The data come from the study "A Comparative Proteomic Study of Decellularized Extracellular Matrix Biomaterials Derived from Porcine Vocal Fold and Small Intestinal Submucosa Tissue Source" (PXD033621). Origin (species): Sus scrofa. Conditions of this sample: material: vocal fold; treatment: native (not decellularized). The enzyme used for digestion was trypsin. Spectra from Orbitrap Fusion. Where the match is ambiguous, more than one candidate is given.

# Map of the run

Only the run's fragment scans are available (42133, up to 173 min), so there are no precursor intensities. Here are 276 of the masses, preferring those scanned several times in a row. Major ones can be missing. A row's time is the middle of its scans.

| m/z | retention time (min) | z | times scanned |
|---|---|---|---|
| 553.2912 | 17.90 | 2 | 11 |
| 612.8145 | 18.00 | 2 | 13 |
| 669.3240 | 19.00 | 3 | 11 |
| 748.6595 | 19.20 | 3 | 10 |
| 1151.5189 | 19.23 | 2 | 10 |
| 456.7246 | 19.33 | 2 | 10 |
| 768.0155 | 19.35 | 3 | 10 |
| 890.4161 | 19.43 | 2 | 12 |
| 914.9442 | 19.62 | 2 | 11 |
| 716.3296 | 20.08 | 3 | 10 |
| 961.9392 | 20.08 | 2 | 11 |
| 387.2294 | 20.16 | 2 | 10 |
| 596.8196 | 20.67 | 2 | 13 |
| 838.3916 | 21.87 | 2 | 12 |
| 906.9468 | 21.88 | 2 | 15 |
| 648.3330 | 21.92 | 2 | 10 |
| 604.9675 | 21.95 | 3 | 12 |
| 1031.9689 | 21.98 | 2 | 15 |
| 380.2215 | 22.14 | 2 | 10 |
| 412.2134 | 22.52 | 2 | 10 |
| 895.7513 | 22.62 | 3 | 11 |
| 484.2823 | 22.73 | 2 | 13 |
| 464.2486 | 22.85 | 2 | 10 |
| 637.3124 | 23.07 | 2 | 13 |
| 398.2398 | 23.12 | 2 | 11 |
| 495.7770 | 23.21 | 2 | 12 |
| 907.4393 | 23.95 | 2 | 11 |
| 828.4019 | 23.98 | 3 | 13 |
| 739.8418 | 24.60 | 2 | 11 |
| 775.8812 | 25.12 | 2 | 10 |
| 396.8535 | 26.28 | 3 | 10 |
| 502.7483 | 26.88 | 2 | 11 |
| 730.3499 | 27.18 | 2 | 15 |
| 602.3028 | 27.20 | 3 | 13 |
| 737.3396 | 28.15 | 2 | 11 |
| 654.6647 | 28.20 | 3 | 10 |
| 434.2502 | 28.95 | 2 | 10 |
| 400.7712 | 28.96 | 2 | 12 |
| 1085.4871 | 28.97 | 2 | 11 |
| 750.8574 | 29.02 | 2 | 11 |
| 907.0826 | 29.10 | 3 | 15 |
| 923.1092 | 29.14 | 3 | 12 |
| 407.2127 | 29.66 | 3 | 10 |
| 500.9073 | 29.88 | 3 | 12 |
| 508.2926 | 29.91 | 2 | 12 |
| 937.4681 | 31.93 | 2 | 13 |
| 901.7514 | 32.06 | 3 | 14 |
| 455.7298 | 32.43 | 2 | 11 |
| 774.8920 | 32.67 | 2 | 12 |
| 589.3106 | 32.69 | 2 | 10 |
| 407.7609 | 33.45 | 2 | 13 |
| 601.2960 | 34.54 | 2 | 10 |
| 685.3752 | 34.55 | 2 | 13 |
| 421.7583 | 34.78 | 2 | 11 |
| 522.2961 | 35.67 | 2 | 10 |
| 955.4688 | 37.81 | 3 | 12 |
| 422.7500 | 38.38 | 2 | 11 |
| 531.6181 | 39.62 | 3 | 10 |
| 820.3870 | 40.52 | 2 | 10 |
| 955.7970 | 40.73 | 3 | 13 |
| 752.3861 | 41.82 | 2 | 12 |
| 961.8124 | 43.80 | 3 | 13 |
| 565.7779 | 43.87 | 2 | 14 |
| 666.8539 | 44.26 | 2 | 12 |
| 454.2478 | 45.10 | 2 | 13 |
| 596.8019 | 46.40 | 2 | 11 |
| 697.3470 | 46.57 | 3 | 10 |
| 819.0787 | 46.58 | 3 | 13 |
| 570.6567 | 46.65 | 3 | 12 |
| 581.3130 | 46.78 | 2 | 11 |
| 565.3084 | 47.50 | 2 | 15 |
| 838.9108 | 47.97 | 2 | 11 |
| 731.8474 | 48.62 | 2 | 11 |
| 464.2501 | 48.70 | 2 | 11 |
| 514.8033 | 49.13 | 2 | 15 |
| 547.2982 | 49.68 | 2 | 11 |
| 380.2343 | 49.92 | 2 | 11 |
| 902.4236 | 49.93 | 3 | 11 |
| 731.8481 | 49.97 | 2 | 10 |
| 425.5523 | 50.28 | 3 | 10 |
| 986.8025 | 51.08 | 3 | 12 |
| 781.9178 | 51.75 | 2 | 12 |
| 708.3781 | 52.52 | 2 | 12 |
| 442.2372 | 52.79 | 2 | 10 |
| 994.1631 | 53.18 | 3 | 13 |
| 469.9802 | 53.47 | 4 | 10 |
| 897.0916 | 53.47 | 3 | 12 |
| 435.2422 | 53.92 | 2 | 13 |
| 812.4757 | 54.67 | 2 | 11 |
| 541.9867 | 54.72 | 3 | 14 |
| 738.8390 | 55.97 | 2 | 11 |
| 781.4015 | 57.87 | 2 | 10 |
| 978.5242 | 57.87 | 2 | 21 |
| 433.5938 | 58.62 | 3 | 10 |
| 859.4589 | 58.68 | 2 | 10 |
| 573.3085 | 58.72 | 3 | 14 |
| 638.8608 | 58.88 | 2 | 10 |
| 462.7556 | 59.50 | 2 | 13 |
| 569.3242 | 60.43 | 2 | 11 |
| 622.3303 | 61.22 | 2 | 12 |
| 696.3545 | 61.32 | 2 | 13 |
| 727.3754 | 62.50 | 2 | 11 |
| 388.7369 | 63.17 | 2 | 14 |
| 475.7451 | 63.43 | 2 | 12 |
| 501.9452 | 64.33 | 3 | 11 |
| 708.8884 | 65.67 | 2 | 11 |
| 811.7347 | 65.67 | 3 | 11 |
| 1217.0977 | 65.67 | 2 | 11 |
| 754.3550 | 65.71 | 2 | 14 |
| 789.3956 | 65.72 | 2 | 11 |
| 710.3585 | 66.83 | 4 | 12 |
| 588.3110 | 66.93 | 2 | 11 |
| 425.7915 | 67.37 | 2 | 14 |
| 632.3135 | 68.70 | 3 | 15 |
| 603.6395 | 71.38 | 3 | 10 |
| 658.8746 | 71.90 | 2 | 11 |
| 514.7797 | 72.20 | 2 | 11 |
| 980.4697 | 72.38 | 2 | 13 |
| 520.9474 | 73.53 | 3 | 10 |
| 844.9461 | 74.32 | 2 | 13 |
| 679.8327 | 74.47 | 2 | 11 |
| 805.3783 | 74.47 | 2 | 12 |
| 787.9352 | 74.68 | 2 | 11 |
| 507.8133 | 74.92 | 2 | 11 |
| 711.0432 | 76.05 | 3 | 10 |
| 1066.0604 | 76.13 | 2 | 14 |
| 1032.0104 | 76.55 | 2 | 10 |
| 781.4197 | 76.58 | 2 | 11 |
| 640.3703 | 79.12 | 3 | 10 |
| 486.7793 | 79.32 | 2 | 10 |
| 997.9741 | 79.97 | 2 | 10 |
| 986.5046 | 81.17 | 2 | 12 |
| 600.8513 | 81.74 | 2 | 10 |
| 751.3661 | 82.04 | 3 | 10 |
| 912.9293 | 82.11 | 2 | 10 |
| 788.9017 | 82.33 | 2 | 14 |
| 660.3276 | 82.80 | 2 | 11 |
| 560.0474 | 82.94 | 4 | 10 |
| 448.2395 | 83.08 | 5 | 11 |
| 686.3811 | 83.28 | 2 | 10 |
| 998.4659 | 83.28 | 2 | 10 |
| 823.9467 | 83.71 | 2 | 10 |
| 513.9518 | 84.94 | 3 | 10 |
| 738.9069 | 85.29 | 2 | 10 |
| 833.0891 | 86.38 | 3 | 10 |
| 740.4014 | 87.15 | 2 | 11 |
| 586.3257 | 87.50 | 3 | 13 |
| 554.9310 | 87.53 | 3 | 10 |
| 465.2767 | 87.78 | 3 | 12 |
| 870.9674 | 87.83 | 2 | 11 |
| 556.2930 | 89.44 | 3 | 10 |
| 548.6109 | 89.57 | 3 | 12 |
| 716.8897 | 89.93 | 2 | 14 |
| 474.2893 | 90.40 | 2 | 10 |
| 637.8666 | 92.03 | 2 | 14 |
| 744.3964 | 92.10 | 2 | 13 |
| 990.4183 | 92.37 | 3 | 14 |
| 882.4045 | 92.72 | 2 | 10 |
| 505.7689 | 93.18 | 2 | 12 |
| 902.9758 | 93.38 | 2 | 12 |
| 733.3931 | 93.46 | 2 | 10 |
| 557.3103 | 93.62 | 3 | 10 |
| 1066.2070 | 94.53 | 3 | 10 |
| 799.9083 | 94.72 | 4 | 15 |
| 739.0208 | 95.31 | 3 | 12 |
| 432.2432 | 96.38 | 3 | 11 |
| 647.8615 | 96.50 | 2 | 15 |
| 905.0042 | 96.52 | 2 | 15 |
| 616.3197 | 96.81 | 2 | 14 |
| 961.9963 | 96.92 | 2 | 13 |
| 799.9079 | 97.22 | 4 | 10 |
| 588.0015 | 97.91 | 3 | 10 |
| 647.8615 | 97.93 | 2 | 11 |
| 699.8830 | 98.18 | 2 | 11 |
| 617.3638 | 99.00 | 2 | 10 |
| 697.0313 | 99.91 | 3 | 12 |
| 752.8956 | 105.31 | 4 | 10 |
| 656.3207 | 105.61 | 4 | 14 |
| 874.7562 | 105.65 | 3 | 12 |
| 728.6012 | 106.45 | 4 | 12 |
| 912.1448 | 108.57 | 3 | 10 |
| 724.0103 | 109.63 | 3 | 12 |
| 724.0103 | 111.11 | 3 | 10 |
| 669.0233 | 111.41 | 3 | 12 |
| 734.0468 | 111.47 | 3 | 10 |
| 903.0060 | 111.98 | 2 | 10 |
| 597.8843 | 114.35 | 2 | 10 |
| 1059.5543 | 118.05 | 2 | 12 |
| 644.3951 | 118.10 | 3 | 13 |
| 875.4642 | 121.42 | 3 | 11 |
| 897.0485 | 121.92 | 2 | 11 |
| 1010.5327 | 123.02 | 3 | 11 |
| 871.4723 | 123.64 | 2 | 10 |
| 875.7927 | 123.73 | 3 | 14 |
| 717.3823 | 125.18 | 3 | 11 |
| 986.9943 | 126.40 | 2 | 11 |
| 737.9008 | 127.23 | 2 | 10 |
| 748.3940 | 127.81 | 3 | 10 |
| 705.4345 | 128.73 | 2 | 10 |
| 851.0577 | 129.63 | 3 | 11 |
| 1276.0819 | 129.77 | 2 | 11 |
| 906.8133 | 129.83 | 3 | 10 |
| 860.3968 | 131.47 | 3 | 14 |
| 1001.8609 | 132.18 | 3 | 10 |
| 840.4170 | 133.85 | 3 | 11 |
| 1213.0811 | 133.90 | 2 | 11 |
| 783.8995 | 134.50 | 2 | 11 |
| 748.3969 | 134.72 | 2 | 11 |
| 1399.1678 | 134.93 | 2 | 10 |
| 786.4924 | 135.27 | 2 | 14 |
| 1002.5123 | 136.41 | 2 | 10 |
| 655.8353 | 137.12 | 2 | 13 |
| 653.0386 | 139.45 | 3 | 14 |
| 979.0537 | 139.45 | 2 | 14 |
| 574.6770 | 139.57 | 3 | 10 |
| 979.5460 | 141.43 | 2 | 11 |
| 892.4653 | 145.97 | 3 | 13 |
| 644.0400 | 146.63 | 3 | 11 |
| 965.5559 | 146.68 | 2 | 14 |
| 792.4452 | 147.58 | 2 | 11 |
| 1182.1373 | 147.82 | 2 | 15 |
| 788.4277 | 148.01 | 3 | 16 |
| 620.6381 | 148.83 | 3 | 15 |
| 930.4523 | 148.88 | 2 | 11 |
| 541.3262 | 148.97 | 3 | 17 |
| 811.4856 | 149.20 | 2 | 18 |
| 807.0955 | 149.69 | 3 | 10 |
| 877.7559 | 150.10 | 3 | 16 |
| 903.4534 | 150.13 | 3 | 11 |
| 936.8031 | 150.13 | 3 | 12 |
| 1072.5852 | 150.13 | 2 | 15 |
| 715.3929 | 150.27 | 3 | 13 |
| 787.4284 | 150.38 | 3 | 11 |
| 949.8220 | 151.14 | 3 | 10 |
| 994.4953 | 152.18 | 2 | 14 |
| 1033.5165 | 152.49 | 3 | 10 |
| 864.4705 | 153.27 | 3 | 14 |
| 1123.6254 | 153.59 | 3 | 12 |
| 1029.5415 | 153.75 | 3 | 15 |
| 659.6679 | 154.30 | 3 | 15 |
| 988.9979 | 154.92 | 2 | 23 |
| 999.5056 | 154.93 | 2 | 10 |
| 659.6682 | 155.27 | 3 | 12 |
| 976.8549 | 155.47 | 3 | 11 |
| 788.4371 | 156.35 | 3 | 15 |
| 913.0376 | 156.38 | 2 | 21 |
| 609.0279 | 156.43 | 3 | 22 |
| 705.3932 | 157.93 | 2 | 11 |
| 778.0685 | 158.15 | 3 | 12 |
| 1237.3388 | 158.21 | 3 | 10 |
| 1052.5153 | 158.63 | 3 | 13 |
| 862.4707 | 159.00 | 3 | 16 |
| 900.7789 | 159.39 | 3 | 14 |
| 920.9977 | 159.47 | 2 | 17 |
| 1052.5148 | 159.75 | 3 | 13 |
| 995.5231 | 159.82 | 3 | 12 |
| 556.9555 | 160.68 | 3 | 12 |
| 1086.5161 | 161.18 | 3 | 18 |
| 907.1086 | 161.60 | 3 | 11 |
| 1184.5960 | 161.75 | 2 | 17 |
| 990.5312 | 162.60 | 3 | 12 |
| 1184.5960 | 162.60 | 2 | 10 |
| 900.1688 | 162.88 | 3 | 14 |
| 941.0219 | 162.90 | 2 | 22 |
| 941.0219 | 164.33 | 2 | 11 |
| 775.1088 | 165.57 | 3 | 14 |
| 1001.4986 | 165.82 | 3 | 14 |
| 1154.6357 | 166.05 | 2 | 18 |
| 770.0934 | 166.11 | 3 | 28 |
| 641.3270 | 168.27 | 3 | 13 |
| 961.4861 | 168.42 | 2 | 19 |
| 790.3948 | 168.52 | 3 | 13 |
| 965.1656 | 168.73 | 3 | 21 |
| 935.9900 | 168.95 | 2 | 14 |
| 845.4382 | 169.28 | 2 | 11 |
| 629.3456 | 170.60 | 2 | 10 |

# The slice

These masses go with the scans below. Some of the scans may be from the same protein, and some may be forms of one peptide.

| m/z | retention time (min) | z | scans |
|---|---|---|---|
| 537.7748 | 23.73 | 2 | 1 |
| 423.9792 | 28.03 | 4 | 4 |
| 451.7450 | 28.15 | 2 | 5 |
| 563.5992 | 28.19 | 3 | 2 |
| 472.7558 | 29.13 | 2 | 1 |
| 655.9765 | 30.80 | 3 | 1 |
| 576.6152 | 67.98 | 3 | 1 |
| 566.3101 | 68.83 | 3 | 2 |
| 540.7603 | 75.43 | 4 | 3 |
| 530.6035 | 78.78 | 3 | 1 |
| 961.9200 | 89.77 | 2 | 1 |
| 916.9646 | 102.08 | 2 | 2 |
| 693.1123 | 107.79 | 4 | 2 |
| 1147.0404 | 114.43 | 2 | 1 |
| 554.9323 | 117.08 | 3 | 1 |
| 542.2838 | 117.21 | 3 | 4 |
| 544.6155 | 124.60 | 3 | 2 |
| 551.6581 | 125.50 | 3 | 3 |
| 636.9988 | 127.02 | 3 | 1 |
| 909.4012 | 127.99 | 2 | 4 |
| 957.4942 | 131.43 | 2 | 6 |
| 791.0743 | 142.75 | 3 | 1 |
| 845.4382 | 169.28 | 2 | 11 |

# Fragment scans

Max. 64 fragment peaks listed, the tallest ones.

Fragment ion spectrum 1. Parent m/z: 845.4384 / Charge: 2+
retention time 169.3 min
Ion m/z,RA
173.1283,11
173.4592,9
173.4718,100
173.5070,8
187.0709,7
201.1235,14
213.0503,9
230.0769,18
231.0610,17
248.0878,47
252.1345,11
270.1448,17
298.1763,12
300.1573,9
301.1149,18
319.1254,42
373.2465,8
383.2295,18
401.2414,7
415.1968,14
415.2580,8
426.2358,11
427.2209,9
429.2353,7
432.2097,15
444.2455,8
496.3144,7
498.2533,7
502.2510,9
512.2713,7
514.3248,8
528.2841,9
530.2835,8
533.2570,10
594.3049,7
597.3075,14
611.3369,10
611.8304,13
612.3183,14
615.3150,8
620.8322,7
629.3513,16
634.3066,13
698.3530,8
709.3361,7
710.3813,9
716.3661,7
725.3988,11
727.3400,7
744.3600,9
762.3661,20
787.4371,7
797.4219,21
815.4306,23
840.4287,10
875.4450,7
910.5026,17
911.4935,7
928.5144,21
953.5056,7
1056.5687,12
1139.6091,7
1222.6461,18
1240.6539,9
Peak identities: [(248.0878, "y2"), (319.1254, "y3"), (432.2097, "y4"), (533.2570, "y5"), (634.3066, "y6"), (762.3661, "y7"), (875.4450, "y8"), (201.1235, "b2"), (401.2414, "b4"), (514.3248, "b5"), (629.3513, "b6"), (815.4306, "b7"), (928.5144, "b8"), (1056.5687, "b9"), (230.0769, "y2-H2O"), (231.0610, "y2-NH3"), (301.1149, "y3-H2O"), (744.3600, "y7-H2O"), (270.1448, "b3-H2O"), (383.2295, "b4-H2O"), (496.3144, "b5-H2O"), (611.3369, "b6-H2O"), (797.4219, "b7-H2O"), (910.5026, "b8-H2O"), (1139.6091, "b10-H2O"), (1240.6539, "b11-H2O"), (173.1283, "a2"), (373.2465, "a4"), (787.4371, "a7"), (187.0709, "int(AD)"), (300.1573, "int(IAD)"), (415.1968, "int(LDW)"), (415.2580, "int(TSIL)"), (429.2353, "int(SILD)"), (444.2455, "int(IQTT)"), (528.2841, "int(ILDW)")]
Proposed peptide: VTSILDWIQTTIADN
Chance of being right: 0.99

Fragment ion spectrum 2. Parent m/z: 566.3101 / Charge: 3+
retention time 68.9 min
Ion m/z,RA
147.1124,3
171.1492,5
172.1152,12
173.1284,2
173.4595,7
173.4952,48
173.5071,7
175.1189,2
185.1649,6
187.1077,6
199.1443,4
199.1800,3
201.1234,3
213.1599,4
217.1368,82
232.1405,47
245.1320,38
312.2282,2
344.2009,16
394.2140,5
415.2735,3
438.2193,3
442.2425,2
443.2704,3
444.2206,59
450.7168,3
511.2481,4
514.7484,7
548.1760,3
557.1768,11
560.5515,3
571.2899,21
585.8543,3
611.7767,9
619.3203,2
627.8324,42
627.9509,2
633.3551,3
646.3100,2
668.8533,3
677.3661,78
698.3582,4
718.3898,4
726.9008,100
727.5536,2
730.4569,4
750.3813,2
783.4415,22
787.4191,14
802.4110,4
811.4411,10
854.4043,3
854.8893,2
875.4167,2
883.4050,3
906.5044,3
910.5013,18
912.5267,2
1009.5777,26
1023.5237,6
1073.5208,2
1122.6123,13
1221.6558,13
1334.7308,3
Peak identities: [(175.1189, "y1"), (232.1405, "y2"), (444.2206, "y4"), (450.7168, "y8^2+"), (514.7484, "y9^2+"), (571.2899, "y10^2+"), (627.8324, "y11^2+"), (677.3661, "y12^2+"), (726.9008, "y13^2+"), (783.4415, "y14^2+"), (245.1320, "b2"), (344.2009, "b3"), (443.2704, "b4"), (883.4050, "y8-NH3"), (619.3203, "y11-NH3^2+"), (668.8533, "y12-NH3^2+"), (718.3898, "y13-NH3^2+"), (217.1368, "a2"), (415.2735, "a4"), (171.1492, "int(VV-CO)"), (185.1649, "int(LV-CO)"), (199.1443, "int(VV)"), (213.1599, "int(LV)"), (312.2282, "int(LVV)")]
Proposed peptide: MLVVLLQANRDPDGR
Chance of being right: 0.99

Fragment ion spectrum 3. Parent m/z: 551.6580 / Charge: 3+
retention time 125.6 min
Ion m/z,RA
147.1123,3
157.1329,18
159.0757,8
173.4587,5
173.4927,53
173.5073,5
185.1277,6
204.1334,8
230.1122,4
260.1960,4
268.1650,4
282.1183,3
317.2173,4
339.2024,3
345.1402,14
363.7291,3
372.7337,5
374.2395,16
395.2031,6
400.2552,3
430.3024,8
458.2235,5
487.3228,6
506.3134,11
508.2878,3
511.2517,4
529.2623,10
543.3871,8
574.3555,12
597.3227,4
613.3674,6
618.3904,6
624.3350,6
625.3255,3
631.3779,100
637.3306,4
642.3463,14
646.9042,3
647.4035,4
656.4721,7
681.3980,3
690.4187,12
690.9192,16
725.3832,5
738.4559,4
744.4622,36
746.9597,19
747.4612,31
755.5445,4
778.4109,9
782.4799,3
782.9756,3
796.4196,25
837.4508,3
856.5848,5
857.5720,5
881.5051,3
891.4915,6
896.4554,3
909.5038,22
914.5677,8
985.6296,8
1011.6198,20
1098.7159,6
Peak identities: [(147.1123, "y1"), (204.1334, "y2"), (317.2173, "y3"), (374.2395, "y4"), (487.3228, "y5"), (574.3555, "y6"), (631.3779, "y7"), (744.4622, "y8"), (372.7337, "y8^2+"), (914.5677, "y10"), (1011.6198, "y11"), (506.3134, "y11^2+"), (185.1277, "b2"), (529.2623, "b5"), (642.3463, "b6"), (796.4196, "b8"), (909.5038, "b9"), (613.3674, "y7-H2O"), (363.7291, "y8-H2O^2+"), (268.1650, "b3-H2O"), (511.2517, "b5-H2O"), (624.3350, "b6-H2O"), (625.3255, "b6-NH3"), (778.4109, "b8-H2O"), (891.4915, "b9-H2O"), (157.1329, "a2"), (881.5051, "a9"), (230.1122, "int(TQ)"), (345.1402, "int(TQD)"), (458.2235, "int(ITQD)")]
Proposed peptide: AITQDLPGLLGSLGLGK
Chance of being right: 0.99
Likely co-fragmented peptide: SALSGHLETVILGLLK/3 at m/z 551.00, with b2 159.0757, y2 260.1960, y4 430.3024, y5 543.3871, y6 656.4721, y8 856.5848, y9 985.6296, y10 1098.7159

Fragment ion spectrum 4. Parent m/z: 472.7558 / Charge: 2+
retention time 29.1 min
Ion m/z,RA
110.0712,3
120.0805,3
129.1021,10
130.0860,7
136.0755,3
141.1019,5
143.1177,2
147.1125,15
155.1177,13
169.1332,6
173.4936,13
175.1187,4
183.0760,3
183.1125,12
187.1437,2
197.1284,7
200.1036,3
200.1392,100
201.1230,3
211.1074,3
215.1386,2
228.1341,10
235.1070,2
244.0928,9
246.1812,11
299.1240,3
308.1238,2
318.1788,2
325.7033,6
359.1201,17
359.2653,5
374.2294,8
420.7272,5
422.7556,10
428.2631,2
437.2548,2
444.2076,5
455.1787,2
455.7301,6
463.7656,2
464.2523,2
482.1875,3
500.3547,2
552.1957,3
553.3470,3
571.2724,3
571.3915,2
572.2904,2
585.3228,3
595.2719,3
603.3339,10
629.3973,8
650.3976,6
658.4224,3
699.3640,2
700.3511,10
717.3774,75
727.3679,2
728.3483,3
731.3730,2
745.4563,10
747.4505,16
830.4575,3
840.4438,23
Peak identities: [(147.1125, "y1"), (246.1812, "y2"), (359.2653, "y3"), (603.3339, "y5"), (717.3774, "y6"), (830.4575, "y7"), (228.1341, "b2"), (129.1021, "y1-H2O"), (130.0860, "y1-NH3"), (585.3228, "y5-H2O"), (699.3640, "y6-H2O"), (700.3511, "y6-NH3"), (211.1074, "b2-NH3"), (200.1392, "a2"), (244.0928, "int(NE)"), (359.1201, "int(NED)")]
Proposed peptide: NINEDIVK
Chance of being right: 0.99

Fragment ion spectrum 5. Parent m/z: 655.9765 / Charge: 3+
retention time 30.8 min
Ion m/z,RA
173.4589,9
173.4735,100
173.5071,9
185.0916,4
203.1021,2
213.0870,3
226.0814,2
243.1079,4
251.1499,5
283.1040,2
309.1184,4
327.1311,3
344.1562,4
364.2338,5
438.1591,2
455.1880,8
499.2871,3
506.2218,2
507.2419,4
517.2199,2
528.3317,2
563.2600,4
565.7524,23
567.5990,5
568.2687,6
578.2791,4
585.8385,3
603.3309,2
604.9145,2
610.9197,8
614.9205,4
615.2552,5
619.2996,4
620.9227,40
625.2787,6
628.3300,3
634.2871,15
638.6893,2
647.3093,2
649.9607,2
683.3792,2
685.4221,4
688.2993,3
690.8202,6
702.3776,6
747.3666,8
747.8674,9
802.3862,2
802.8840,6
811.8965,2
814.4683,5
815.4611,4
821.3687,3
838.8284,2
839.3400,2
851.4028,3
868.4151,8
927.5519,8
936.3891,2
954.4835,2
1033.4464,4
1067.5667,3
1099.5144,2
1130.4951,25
Peak identities: [(507.2419, "y5"), (578.2791, "y6"), (821.3687, "y9"), (936.3891, "y10"), (1033.4464, "y11"), (517.2199, "y11^2+"), (1130.4951, "y12"), (565.7524, "y12^2+"), (634.2871, "y13^2+"), (690.8202, "y14^2+"), (747.3666, "y15^2+"), (868.4151, "y17^2+"), (802.3862, "b16^2+"), (625.2787, "y13-H2O^2+"), (802.8840, "y16-NH3^2+"), (213.0870, "b2-H2O"), (327.1311, "b3-H2O"), (455.1880, "b4-H2O"), (568.2687, "b5-H2O"), (203.1021, "a2"), (344.1562, "int(TNQ)"), (364.2338, "int(LLH)"), (747.8674, "y15^2+ 13C")]
Proposed peptide: ETNQLLHPPDGGEAGSSEK
Chance of being right: 0.99
Likely co-fragmented peptide: AADKLEPTQIVK/2 at m/z 656.88, with b5 499.2871, b6 628.3300, y6 685.4221, y7 814.4683, y8 927.5519

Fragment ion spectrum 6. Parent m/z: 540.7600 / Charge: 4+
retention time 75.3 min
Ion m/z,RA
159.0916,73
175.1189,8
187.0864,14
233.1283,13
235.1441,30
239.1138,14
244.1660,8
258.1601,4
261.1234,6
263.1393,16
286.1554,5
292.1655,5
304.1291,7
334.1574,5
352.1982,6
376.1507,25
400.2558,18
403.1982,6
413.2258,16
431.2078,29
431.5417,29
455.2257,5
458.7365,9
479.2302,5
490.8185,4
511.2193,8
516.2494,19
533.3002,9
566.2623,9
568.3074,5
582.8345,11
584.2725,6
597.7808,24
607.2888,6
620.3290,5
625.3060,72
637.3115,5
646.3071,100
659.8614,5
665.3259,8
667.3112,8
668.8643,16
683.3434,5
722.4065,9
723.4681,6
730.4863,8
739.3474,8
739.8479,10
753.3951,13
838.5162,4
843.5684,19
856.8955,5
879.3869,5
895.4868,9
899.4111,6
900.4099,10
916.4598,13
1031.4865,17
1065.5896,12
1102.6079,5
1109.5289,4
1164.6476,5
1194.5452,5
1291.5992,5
Peak identities: [(175.1189, "y1"), (413.2258, "y3"), (625.3060, "y5"), (753.3951, "y6"), (916.4598, "y7"), (458.7365, "y7^2+"), (1031.4865, "y8"), (516.2494, "y8^2+"), (1194.5452, "y9"), (597.7808, "y9^2+"), (1291.5992, "y10"), (646.3071, "y10^2+"), (431.2078, "y10^3+"), (739.3474, "y11^2+"), (263.1393, "b2"), (683.3434, "b6"), (607.2888, "y5-H2O"), (665.3259, "b6-H2O"), (235.1441, "a2"), (233.1283, "int(PY-CO)"), (261.1234, "int(PY)"), (292.1655, "int(YK)"), (334.1574, "int(FW)"), (376.1507, "int(PYD)"), (667.3112, "int(PYDYK)"), (159.0916, "immonium W"), (431.5417, "y10^3+ 13C"), (739.8479, "y11^2+ 13C")]
Proposed peptide: VYVSSFWPYDYKPDTHR
Chance of being right: 0.99
Likely co-fragmented peptide: THILLFLPK/2 at m/z 541.34, with b2 239.1138, y2 244.1660, b3 352.1982, y6 730.4863, b7 838.5162, y7 843.5684

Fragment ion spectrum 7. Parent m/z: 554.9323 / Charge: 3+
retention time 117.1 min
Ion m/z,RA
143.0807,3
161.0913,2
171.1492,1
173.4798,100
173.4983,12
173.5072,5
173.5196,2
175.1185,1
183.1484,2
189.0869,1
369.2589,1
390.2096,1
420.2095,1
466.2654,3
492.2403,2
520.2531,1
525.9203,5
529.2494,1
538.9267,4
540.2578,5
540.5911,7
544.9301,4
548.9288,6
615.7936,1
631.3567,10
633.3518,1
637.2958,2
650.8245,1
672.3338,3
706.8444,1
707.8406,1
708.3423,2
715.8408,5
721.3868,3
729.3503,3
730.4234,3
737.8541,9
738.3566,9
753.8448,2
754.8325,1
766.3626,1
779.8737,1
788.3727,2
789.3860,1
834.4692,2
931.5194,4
Peak identities: [(175.1185, "y1"), (390.2096, "y3"), (615.7936, "y10^2+"), (672.3338, "y11^2+"), (737.8541, "y12^2+"), (492.2403, "y12^3+"), (788.3727, "y13^2+"), (525.9203, "y13^3+"), (189.0869, "b2"), (161.0913, "a2"), (548.9288, "prec-H2O^3+"), (738.3566, "y12^2+ 13C")]
Proposed peptide: STMINYLLGLENTR + a calcium ion in place of two protons (+37.947 Da) (site open)
Chance of being right: 0.40
Other contenders: something unlisted 0.60

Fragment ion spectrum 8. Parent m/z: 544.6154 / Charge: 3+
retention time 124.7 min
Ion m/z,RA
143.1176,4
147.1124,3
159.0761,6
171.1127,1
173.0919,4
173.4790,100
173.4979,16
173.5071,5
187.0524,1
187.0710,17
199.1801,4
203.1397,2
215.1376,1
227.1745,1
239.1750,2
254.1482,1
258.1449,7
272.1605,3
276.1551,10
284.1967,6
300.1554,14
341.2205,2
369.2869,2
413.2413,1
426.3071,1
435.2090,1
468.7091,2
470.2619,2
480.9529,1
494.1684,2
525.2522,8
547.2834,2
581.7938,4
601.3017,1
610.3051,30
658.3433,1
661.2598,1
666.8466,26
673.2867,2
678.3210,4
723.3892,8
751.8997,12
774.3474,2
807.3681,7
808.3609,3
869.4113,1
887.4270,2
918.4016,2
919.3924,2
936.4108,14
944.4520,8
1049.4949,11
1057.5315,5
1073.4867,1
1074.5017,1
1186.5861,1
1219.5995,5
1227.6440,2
Peak identities: [(147.1124, "y1"), (276.1551, "y2"), (1219.5995, "y10"), (610.3051, "y10^2+"), (666.8466, "y11^2+"), (171.1127, "b2"), (300.1554, "b3"), (413.2413, "b4"), (1227.6440, "b11"), (258.1449, "y2-H2O"), (601.3017, "y10-H2O^2+"), (143.1176, "a2"), (272.1605, "a3")]
Proposed peptide: VAELARDLVEMEQ(deam)K
Chance of being right: 0.70
Other contenders: something unlisted 0.30

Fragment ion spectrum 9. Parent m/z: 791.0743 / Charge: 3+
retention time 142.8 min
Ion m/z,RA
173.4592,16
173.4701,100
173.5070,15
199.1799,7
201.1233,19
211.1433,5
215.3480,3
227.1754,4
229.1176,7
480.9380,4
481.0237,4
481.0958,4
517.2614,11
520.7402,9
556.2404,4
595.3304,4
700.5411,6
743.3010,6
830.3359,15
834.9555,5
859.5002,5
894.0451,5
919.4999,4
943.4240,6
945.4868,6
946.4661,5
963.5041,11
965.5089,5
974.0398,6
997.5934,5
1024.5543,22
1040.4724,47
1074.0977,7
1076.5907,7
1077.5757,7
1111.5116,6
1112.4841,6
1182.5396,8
Peak identities: [(743.3010, "y7"), (830.3359, "y8"), (943.4240, "y9"), (1040.4724, "y10"), (520.7402, "y10^2+"), (1111.5116, "y11"), (1182.5396, "y12"), (227.1754, "b2"), (963.5041, "b9"), (1076.5907, "b10"), (945.4868, "b9-H2O"), (946.4661, "b9-NH3"), (199.1799, "a2")]
Proposed peptide: IITVNSFMGIIAAPLSGGYC(cm)ASK
Chance of being right: 0.90

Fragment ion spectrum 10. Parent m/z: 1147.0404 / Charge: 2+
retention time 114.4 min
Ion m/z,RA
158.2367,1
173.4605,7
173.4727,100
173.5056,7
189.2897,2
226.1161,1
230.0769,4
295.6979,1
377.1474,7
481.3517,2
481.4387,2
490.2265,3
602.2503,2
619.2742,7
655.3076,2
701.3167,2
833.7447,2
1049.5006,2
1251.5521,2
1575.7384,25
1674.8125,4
Peak identities: [(1049.5006, "y9"), (1251.5521, "y11"), (1575.7384, "y14"), (1674.8125, "y15"), (230.0769, "b2"), (377.1474, "b3"), (490.2265, "b4"), (619.2742, "b5"), (602.2503, "b5-NH3"), (701.3167, "b6-NH3")]
Proposed peptide: DNFLEVPNLSDSLSEDEEIK
Chance of being right: 0.90

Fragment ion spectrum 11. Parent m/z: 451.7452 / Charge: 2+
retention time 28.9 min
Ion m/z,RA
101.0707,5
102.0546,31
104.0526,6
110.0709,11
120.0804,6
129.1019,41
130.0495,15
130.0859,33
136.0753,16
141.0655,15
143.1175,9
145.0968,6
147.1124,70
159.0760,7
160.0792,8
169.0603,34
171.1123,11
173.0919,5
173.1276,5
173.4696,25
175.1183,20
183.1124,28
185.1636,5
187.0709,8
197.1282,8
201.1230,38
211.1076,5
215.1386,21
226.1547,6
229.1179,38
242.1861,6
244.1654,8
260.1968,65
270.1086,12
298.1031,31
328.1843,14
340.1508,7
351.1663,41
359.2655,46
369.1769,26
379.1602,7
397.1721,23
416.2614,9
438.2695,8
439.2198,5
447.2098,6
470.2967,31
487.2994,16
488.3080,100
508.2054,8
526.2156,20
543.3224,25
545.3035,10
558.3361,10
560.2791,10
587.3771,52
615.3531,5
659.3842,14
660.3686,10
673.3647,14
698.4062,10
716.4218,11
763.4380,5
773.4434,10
Peak identities: [(147.1124, "y1"), (260.1968, "y2"), (359.2655, "y3"), (488.3080, "y4"), (587.3771, "y5"), (716.4218, "y6"), (773.4434, "y7"), (187.0709, "b2"), (129.1019, "y1-H2O"), (130.0859, "y1-NH3"), (242.1861, "y2-H2O"), (470.2967, "y4-H2O"), (698.4062, "y6-H2O"), (169.0603, "b2-H2O"), (298.1031, "b3-H2O"), (397.1721, "b4-H2O"), (526.2156, "b5-H2O"), (102.0546, "a1"), (159.0760, "a2"), (201.1230, "int(EV-CO)"), (211.1076, "int(EV-H2O)"), (229.1179, "int(EV)"), (328.1843, "int(VEV)")]
Proposed peptide: EGEVEVLK
Chance of being right: 0.99

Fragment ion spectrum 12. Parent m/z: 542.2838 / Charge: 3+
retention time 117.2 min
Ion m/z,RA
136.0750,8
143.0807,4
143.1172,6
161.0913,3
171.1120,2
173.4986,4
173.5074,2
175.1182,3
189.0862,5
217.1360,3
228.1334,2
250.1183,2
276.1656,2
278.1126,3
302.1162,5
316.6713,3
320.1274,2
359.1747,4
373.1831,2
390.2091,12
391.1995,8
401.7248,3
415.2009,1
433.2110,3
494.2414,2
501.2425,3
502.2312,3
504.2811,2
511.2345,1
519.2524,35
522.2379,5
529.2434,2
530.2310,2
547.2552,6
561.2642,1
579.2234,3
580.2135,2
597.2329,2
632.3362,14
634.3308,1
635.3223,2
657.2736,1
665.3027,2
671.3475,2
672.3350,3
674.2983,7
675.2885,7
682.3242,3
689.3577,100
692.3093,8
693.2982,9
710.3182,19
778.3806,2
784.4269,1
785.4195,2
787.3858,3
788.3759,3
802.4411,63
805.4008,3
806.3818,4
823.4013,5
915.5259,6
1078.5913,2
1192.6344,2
Peak identities: [(175.1182, "y1"), (276.1656, "y2"), (390.2091, "y3"), (519.2524, "y4"), (632.3362, "y5"), (316.6713, "y5^2+"), (689.3577, "y6"), (802.4411, "y7"), (401.7248, "y7^2+"), (915.5259, "y8"), (1078.5913, "y9"), (1192.6344, "y10"), (189.0862, "b2"), (320.1274, "b3"), (433.2110, "b4"), (547.2552, "b5"), (710.3182, "b6"), (823.4013, "b7"), (373.1831, "y3-NH3"), (501.2425, "y4-H2O"), (671.3475, "y6-H2O"), (672.3350, "y6-NH3"), (784.4269, "y7-H2O"), (785.4195, "y7-NH3"), (302.1162, "b3-H2O"), (415.2009, "b4-H2O"), (529.2434, "b5-H2O"), (530.2310, "b5-NH3"), (692.3093, "b6-H2O"), (693.2982, "b6-NH3"), (806.3818, "b7-NH3"), (161.0913, "a2"), (682.3242, "a6"), (143.1172, "int(LG-CO)"), (171.1120, "int(LG)"), (228.1334, "int(IN)"), (250.1183, "int(NY-CO)"), (278.1126, "int(NY)"), (359.1747, "int(MIN)"), (391.1995, "int(INY)"), (504.2811, "int(INYL)"), (522.2379, "int(MINY)"), (136.0750, "immonium Y")]
Proposed peptide: STMINYLLGLENTR
Chance of being right: 0.99

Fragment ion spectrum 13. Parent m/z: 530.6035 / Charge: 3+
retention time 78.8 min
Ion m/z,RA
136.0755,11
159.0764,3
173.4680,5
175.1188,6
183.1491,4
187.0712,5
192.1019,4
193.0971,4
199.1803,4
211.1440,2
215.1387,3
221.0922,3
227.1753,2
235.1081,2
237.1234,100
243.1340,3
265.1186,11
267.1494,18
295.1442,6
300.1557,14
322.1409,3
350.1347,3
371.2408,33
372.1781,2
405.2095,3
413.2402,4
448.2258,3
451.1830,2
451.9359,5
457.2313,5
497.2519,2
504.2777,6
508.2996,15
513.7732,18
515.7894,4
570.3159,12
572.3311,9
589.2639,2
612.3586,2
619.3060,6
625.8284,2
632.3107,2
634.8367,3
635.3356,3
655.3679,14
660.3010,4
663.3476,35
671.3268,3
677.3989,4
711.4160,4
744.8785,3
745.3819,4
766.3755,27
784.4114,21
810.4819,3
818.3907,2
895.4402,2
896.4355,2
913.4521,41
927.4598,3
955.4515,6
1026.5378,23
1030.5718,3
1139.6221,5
Peak identities: [(175.1188, "y1"), (371.2408, "y3"), (508.2996, "y4"), (655.3679, "y5"), (784.4114, "y6"), (913.4521, "y7"), (457.2313, "y7^2+"), (1026.5378, "y8"), (513.7732, "y8^2+"), (1139.6221, "y9"), (570.3159, "y9^2+"), (634.8367, "y10^2+"), (663.3476, "y11^2+"), (744.8785, "y12^2+"), (265.1186, "b2"), (322.1409, "b3"), (451.1830, "b4"), (895.4402, "y7-H2O"), (896.4355, "y7-NH3"), (448.2258, "y7-H2O^2+"), (625.8284, "y10-H2O^2+"), (237.1234, "a2"), (159.0764, "int(GE-CO)"), (187.0712, "int(GE)"), (193.0971, "int(YG-CO)"), (199.1803, "int(IL-CO)"), (215.1387, "int(EI-CO)"), (221.0922, "int(YG)"), (227.1753, "int(IL)"), (243.1340, "int(EI)"), (300.1557, "int(GEI)"), (350.1347, "int(YGE)"), (372.1781, "int(LEE)"), (413.2402, "int(GEIL)"), (136.0755, "immonium Y"), (635.3356, "y10^2+ 13C"), (745.3819, "y12^2+ 13C")]
Proposed peptide: TYGEILEEFHPVR
Chance of being right: 0.99

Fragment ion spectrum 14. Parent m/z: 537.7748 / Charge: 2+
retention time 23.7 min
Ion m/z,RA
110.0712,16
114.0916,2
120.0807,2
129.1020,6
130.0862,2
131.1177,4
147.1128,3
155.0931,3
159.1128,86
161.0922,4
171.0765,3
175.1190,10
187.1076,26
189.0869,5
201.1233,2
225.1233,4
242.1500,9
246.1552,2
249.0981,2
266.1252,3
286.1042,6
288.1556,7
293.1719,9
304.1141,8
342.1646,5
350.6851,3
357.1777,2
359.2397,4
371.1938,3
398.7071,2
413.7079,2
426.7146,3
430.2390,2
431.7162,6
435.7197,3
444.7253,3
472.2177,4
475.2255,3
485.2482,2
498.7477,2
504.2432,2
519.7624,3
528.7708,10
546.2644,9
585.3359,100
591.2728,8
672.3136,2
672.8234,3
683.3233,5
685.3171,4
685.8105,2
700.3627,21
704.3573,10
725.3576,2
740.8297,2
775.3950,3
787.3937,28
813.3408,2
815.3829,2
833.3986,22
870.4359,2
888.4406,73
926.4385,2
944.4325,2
Peak identities: [(175.1190, "y1"), (246.1552, "y2"), (359.2397, "y3"), (585.3359, "y5"), (293.1719, "y5^2+"), (700.3627, "y6"), (350.6851, "y6^2+"), (787.3937, "y7"), (888.4406, "y8"), (444.7253, "y8^2+"), (187.1076, "b2"), (288.1556, "b3"), (870.4359, "y8-H2O"), (435.7197, "y8-H2O^2+"), (357.1777, "b4-H2O"), (159.1128, "a2"), (528.7708, "prec-H2O^2+"), (161.0922, "int(TS-CO)"), (171.0765, "int(TS-H2O)"), (189.0869, "int(TS)"), (201.1233, "int(VT)"), (286.1042, "int(TSD-H2O)"), (304.1141, "int(TSD)")]
Proposed peptide: SVTSDPELAR
Chance of being right: 0.99

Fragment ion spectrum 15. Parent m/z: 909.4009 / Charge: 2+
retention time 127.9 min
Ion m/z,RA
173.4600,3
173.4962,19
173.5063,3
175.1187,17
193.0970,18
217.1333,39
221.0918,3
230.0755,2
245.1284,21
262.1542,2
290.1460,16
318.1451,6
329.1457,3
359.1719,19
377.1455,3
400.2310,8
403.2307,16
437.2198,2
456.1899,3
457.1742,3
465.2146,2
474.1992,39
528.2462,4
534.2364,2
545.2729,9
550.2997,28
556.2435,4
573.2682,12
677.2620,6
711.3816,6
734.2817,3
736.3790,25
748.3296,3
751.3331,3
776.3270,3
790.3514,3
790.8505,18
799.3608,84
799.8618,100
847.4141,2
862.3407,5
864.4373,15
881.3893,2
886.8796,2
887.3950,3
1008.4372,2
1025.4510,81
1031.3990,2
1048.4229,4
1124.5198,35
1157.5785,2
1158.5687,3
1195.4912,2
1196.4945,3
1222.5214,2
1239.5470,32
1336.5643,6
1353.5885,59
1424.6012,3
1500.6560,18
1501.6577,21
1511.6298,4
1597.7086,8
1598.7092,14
Peak identities: [(175.1187, "y1"), (290.1460, "y2"), (403.2307, "y3"), (550.2997, "y4"), (736.3790, "y5"), (864.4373, "y6"), (1025.4510, "y7"), (1124.5198, "y8"), (1239.5470, "y9"), (1353.5885, "y10"), (1500.6560, "y11"), (1597.7086, "y12"), (799.3608, "y12^2+"), (221.0918, "b2"), (318.1451, "b3"), (465.2146, "b4"), (847.4141, "y6-NH3"), (1222.5214, "y9-NH3"), (1336.5643, "y10-NH3"), (790.3514, "y12-H2O^2+"), (790.8505, "y12-NH3^2+"), (677.2620, "b6-NH3"), (776.3270, "b7-NH3"), (1511.6298, "b12-NH3"), (193.0970, "a2"), (437.2198, "a4"), (217.1333, "int(PF-CO)"), (230.0755, "int(ND)"), (245.1284, "int(PF)"), (329.1457, "int(NDV)"), (359.1719, "int(PFN)"), (377.1455, "int(FND)"), (474.1992, "int(PFND)"), (573.2682, "int(PFNDV)"), (734.2817, "int(PFNDVC(cm))"), (799.8618, "y12^2+ 13C"), (1501.6577, "y11 13C"), (1598.7092, "y12 13C")]
Proposed peptide: GYPFNDVC(cm)QWFIDR
Chance of being right: 0.99

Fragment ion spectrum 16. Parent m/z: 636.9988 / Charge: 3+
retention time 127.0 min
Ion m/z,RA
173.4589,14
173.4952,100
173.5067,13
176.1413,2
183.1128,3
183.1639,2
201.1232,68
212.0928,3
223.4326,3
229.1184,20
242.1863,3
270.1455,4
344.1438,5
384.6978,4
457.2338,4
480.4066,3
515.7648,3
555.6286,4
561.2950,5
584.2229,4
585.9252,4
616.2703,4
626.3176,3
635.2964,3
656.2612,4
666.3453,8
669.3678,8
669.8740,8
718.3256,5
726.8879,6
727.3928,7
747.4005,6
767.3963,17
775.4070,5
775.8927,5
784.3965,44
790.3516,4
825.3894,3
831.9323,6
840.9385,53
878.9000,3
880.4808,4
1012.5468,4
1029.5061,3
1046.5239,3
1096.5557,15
Peak identities: [(666.3453, "y5"), (767.3963, "y6"), (880.4808, "y7"), (1096.5557, "y9"), (669.3678, "y11^2+"), (726.8879, "y12^2+"), (784.3965, "y13^2+"), (840.9385, "y14^2+"), (229.1184, "b2"), (457.2338, "b4"), (1029.5061, "b9"), (775.8927, "y13-NH3^2+"), (831.9323, "y14-H2O^2+"), (201.1232, "a2"), (242.1863, "int(LK)"), (344.1438, "int(LDD)"), (669.8740, "y11^2+ 13C"), (727.3928, "y12^2+ 13C")]
Proposed peptide: DLLDDLKSELTGK(cm)FEK
Chance of being right: 0.65
Other contenders: DLLDDLKSELTGKFEK(cm) 0.05; something unlisted 0.30
Too few site-determining ions to place the modification firmly.

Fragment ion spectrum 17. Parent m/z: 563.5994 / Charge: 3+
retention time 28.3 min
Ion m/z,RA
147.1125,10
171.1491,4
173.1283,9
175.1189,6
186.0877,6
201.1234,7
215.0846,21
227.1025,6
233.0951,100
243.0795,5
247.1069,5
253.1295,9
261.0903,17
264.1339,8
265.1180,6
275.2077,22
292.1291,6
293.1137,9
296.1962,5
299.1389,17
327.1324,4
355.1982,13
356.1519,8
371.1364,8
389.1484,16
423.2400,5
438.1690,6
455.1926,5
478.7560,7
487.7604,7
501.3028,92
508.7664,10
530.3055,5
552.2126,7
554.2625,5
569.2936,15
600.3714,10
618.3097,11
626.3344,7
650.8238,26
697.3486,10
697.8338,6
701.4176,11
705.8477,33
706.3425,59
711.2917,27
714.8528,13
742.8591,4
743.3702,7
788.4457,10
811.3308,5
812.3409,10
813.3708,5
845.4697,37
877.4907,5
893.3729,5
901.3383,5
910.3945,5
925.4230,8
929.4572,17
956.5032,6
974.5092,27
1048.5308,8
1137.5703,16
Peak identities: [(147.1125, "y1"), (275.2077, "y2"), (501.3028, "y4"), (600.3714, "y5"), (701.4176, "y6"), (788.4457, "y7"), (845.4697, "y8"), (423.2400, "y8^2+"), (974.5092, "y9"), (487.7604, "y9^2+"), (1137.5703, "y10"), (569.2936, "y10^2+"), (650.8238, "y11^2+"), (714.8528, "y12^2+"), (261.0903, "b2"), (389.1484, "b3"), (552.2126, "b4"), (901.3383, "b7"), (956.5032, "y9-H2O"), (478.7560, "y9-H2O^2+"), (705.8477, "y12-H2O^2+"), (706.3425, "y12-NH3^2+"), (243.0795, "b2-H2O"), (371.1364, "b3-H2O"), (233.0951, "a2"), (173.1283, "int(TV-CO)"), (201.1234, "int(TV)"), (227.1025, "int(PE)"), (264.1339, "int(QY-CO)"), (265.1180, "int(YE-CO)"), (292.1291, "int(QY)"), (293.1137, "int(YE)"), (299.1389, "int(YY-CO)"), (327.1324, "int(YY)"), (355.1982, "int(PEK)"), (455.1926, "int(QYY)"), (554.2625, "int(VQYY)")]
Proposed peptide: C(cm)VQYYEGSTVPEKK
Chance of being right: 0.99

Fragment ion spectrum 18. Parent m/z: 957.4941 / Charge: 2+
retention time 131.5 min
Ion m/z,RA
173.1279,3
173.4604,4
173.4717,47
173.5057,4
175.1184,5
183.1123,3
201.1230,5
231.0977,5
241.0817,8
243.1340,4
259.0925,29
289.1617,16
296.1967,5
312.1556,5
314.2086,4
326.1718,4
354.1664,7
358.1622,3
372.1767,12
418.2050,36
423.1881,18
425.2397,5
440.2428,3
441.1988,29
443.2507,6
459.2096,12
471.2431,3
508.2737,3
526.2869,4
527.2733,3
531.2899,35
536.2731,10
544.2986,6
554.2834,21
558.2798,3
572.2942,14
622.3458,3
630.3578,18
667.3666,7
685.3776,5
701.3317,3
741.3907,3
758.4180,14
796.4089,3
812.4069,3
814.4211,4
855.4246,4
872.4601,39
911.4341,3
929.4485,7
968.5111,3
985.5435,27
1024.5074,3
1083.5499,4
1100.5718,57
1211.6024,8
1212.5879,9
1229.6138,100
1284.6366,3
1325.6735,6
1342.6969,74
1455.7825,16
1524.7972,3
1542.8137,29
Peak identities: [(175.1184, "y1"), (289.1617, "y2"), (418.2050, "y3"), (531.2899, "y4"), (630.3578, "y5"), (758.4180, "y6"), (872.4601, "y7"), (985.5435, "y8"), (1100.5718, "y9"), (1229.6138, "y10"), (1342.6969, "y11"), (1455.7825, "y12"), (1542.8137, "y13"), (259.0925, "b2"), (372.1767, "b3"), (459.2096, "b4"), (572.2942, "b5"), (685.3776, "b6"), (814.4211, "b7"), (929.4485, "b8"), (1284.6366, "b11"), (741.3907, "y6-NH3"), (968.5111, "y8-NH3"), (1083.5499, "y9-NH3"), (1211.6024, "y10-H2O"), (1212.5879, "y10-NH3"), (1325.6735, "y11-NH3"), (1524.7972, "y13-H2O"), (241.0817, "b2-H2O"), (354.1664, "b3-H2O"), (441.1988, "b4-H2O"), (554.2834, "b5-H2O"), (667.3666, "b6-H2O"), (796.4089, "b7-H2O"), (911.4341, "b8-H2O"), (231.0977, "a2"), (544.2986, "a5"), (173.1279, "int(IS-CO)"), (183.1123, "int(IS-H2O)"), (201.1230, "int(IS)"), (243.1340, "int(EI)"), (296.1967, "int(ISL-H2O)"), (314.2086, "int(ISL)"), (358.1622, "int(LED)"), (443.2507, "int(EISL)"), (471.2431, "int(LLED)")]
Proposed peptide: EEISLLEDLNQVIENR
Chance of being right: 0.99

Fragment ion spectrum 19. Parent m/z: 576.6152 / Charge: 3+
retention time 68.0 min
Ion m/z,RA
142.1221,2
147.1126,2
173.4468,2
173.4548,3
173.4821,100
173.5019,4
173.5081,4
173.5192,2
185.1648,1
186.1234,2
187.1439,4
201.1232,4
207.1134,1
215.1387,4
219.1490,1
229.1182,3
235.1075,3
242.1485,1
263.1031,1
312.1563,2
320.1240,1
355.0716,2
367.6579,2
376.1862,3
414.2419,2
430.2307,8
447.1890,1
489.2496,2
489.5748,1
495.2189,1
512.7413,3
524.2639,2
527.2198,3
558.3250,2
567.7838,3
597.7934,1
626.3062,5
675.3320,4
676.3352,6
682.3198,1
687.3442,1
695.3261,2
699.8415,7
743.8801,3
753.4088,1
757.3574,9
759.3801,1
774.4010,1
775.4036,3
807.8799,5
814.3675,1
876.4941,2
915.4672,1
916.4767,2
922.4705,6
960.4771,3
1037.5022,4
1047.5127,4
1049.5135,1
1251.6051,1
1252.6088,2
Peak identities: [(147.1126, "y1"), (430.2307, "y4"), (558.3250, "y5"), (960.4771, "y8"), (1047.5127, "y9"), (524.2639, "y9^2+"), (597.7934, "y10^2+"), (1251.6051, "y11"), (626.3062, "y11^2+"), (699.8415, "y12^2+"), (757.3574, "y13^2+"), (807.8799, "y14^2+"), (215.1387, "b2"), (312.1563, "b3-H2O"), (187.1439, "a2"), (320.1240, "int(DFG)"), (1252.6088, "y11 13C")]
Proposed peptide: LTDFGFSC(cm)QLKPGEK
Chance of being right: 0.99

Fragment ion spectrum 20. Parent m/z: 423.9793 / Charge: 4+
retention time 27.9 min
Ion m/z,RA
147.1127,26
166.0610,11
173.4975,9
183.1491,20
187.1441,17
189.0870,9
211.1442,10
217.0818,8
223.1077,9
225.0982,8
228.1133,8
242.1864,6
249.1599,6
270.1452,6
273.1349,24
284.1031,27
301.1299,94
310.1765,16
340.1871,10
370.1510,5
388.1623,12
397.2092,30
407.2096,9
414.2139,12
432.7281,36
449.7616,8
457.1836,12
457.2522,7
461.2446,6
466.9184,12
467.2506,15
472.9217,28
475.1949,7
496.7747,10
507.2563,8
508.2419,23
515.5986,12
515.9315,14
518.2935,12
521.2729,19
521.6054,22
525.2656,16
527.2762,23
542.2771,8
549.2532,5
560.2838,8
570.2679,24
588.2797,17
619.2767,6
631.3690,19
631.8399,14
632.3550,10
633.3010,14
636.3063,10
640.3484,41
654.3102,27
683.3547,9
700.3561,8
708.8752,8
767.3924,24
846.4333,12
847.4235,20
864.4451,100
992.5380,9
Peak identities: [(147.1127, "y1"), (310.1765, "y2"), (397.2092, "y3"), (525.2656, "y4"), (654.3102, "y5"), (767.3924, "y6"), (864.4451, "y7"), (432.7281, "y7^2+"), (992.5380, "y8"), (496.7747, "y8^2+"), (640.3484, "y11^2+"), (708.8752, "y12^2+"), (472.9217, "y12^3+"), (527.2762, "y13^3+"), (414.2139, "b3"), (588.2797, "b5"), (507.2563, "y4-H2O"), (508.2419, "y4-NH3"), (636.3063, "y5-H2O"), (846.4333, "y7-H2O"), (847.4235, "y7-NH3"), (631.8399, "y11-NH3^2+"), (570.2679, "b5-H2O"), (683.3547, "b6-H2O"), (249.1599, "a2"), (560.2838, "a5"), (183.1491, "int(PL-CO)"), (211.1442, "int(PL)"), (225.0982, "int(HS)"), (242.1864, "int(IK)"), (273.1349, "int(YH-CO)"), (301.1299, "int(YH)"), (340.1871, "int(PLE)"), (370.1510, "int(YHS-H2O)"), (388.1623, "int(YHS)"), (475.1949, "int(YHSS)")]
Proposed peptide: IYHSSIKPLEQSYK
Chance of being right: 0.99

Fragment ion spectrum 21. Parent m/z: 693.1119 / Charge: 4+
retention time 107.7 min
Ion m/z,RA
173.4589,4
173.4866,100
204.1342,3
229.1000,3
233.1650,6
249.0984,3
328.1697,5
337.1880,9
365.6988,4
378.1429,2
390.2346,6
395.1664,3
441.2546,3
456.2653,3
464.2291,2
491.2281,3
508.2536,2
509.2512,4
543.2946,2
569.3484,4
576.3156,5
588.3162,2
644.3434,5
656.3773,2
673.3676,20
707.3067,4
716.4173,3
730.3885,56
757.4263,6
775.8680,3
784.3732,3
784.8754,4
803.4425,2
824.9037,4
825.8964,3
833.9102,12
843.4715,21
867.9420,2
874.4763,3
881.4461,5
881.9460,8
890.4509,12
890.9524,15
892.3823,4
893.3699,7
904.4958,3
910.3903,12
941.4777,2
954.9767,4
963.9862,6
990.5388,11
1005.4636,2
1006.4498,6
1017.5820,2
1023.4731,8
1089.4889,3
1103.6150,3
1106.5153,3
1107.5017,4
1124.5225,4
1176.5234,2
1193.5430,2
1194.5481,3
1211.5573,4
Peak identities: [(204.1342, "y2"), (390.2346, "y4"), (576.3156, "y5"), (673.3676, "y6"), (337.1880, "y6^2+"), (730.3885, "y7"), (365.6988, "y7^2+"), (843.4715, "y8"), (990.5388, "y9"), (1103.6150, "y10"), (395.1664, "b3"), (508.2536, "b4"), (910.3903, "b8"), (1023.4731, "b9"), (1124.5225, "b10"), (1211.5573, "b11"), (784.3732, "b14^2+"), (833.9102, "b15^2+"), (890.4509, "b16^2+"), (963.9862, "b17^2+"), (249.0984, "b2-NH3"), (378.1429, "b3-NH3"), (491.2281, "b4-NH3"), (707.3067, "b6-NH3"), (892.3823, "b8-H2O"), (893.3699, "b8-NH3"), (1005.4636, "b9-H2O"), (1006.4498, "b9-NH3"), (1106.5153, "b10-H2O"), (1107.5017, "b10-NH3"), (1193.5430, "b11-H2O"), (775.8680, "b14-NH3^2+"), (824.9037, "b15-H2O^2+"), (881.4461, "b16-H2O^2+"), (881.9460, "b16-NH3^2+"), (954.9767, "b17-H2O^2+"), (229.1000, "int(PM)"), (328.1697, "int(PMV)"), (441.2546, "int(PMVL)"), (456.2653, "int(KPMV)"), (784.8754, "b14^2+ 13C"), (890.9524, "b16^2+ 13C"), (1194.5481, "b11-H2O 13C")]
Proposed peptide: QHEITDGEITSKPMVLFLGPWSVGK
Chance of being right: 0.99

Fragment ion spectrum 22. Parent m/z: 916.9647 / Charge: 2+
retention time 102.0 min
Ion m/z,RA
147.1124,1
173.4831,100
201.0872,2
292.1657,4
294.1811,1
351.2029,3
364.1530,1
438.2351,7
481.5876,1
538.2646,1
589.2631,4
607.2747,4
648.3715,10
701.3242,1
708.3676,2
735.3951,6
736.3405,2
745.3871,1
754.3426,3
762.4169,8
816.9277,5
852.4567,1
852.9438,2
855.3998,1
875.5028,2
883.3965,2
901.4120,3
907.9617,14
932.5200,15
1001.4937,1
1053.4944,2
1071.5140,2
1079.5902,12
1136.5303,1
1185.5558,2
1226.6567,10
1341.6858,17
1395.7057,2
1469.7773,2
Peak identities: [(147.1124, "y1"), (294.1811, "y2"), (351.2029, "y3"), (438.2351, "y4"), (648.3715, "y6"), (762.4169, "y7"), (875.5028, "y8"), (932.5200, "y9"), (1079.5902, "y10"), (1226.6567, "y11"), (1341.6858, "y12"), (1469.7773, "y13"), (735.3951, "y13^2+"), (816.9277, "y14^2+"), (201.0872, "b2"), (364.1530, "b3"), (607.2747, "b5"), (754.3426, "b6"), (901.4120, "b7"), (1071.5140, "b9"), (1185.5558, "b10"), (1395.7057, "b12"), (745.3871, "y7-NH3"), (589.2631, "b5-H2O"), (883.3965, "b7-H2O"), (1053.4944, "b9-H2O"), (907.9617, "prec-H2O^2+"), (292.1657, "int(YK)"), (538.2646, "int(KDFF)")]
Proposed peptide: EAYKDFFGINPISGFK
Chance of being right: 0.99

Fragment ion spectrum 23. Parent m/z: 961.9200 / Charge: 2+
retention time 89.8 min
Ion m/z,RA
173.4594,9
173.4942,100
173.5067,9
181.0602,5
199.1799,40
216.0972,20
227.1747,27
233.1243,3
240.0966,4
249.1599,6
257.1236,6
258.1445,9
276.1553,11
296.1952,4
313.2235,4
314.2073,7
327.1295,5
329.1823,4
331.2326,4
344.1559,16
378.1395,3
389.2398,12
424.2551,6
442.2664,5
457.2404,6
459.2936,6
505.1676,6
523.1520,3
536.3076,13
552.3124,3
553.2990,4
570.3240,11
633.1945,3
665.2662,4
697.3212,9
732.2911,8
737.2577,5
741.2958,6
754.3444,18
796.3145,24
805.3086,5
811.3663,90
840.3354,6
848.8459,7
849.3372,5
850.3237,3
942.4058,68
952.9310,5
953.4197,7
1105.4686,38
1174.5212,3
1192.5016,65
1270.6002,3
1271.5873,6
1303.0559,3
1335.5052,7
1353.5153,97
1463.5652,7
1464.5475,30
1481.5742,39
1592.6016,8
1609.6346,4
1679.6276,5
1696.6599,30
Peak identities: [(276.1553, "y2"), (389.2398, "y3"), (536.3076, "y4"), (697.3212, "y5"), (754.3444, "y6"), (811.3663, "y7"), (942.4058, "y8"), (1105.4686, "y9"), (1192.5016, "y10"), (1353.5153, "y11"), (1481.5742, "y12"), (741.2958, "y12^2+"), (1609.6346, "y13"), (1696.6599, "y14"), (227.1747, "b2"), (314.2073, "b3"), (442.2664, "b4"), (570.3240, "b5"), (258.1445, "y2-H2O"), (1335.5052, "y11-H2O"), (1463.5652, "y12-H2O"), (1464.5475, "y12-NH3"), (732.2911, "y12-H2O^2+"), (1592.6016, "y13-NH3"), (796.3145, "y13-H2O^2+"), (1679.6276, "y14-NH3"), (296.1952, "b3-H2O"), (424.2551, "b4-H2O"), (552.3124, "b5-H2O"), (553.2990, "b5-NH3"), (199.1799, "a2"), (216.0972, "int(SQ)"), (257.1236, "int(QQ)"), (329.1823, "int(LSQ)"), (344.1559, "int(SQQ)"), (457.2404, "int(LSQQ)"), (505.1676, "int(SQQC(cm))")]
Proposed peptide: LLSQQC(cm)SYMGGC(cm)FLEK
Chance of being right: 0.99

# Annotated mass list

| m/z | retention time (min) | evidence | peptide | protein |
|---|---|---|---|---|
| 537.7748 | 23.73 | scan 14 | SVTSDPELAR | CBR2 |
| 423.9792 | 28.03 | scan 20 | IYHSSIKPLEQSYK | SRL |
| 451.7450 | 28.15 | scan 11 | EGEVEVLK | Caveolae associated protein 1 (A0A8D1CV09) |
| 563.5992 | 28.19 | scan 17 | C(cm)VQYYEGSTVPEKK | HP |
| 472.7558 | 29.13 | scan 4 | NINEDIVK | CAV3 |
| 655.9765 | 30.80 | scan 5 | ETNQLLHPPDGGEAGSSEK | SRL |
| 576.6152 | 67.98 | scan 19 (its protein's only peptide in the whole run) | LTDFGFSC(cm)QLKPGEK | PHKG1 (rests on one peptide) |
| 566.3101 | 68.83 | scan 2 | MLVVLLQANRDPDGR | ANXA5 |
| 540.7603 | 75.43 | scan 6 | VYVSSFWPYDYKPDTHR | SRL |
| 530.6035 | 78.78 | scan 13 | TYGEILEEFHPVR | NDUFC2 |
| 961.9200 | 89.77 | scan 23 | LLSQQC(cm)SYMGGC(cm)FLEK | SRL |
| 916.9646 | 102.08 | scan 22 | EAYKDFFGINPISGFK | SRL |
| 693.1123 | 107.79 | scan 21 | QHEITDGEITSKPMVLFLGPWSVGK | SRL |
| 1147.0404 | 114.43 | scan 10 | DNFLEVPNLSDSLSEDEEIK | PPP1R3A |
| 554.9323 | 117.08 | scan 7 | STMINYLLGLENTR plus a calcium ion in place of two protons (+37.947 Da), site not determined (only a guess) | SRL, if the peptide is right |
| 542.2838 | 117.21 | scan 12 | STMINYLLGLENTR | SRL |
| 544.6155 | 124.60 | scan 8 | VAELARDLVEMEQ(deam)K (uncertain) | Golgin subfamily B member 1 isoform X6 (A0A480R0Y1), if the peptide is right |
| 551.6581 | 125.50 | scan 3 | AITQDLPGLLGSLGLGK | SRL |
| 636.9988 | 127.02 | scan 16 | DLLDDLKSELTGK(cm)FEK (uncertain) | ANXA5, if the peptide is right |
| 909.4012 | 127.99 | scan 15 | GYPFNDVC(cm)QWFIDR | SRL |
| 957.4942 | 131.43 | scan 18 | EEISLLEDLNQVIENR | SRL |
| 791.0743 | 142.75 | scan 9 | IITVNSFMGIIAAPLSGGYC(cm)ASK | DHRS7 |
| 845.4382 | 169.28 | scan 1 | VTSILDWIQTTIADN | HP |

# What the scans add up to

- Scans 1 and 17: 2 peptides of Haptoglobin (HP, Q8SPS7). These scans cover residues 250-263 and 333-347 of its 347 residues.
- Scans 3, 5, 6, 12, 15, 18, 20, 21, 22 and 23: 10 peptides of Sarcalumenin (SRL, F1RK48). These scans cover residues 63-81, 394-407, 413-451, 535-548, 619-635, 641-656, 730-761 and 765-781 of its 804 residues. Scan 7 may belong here too.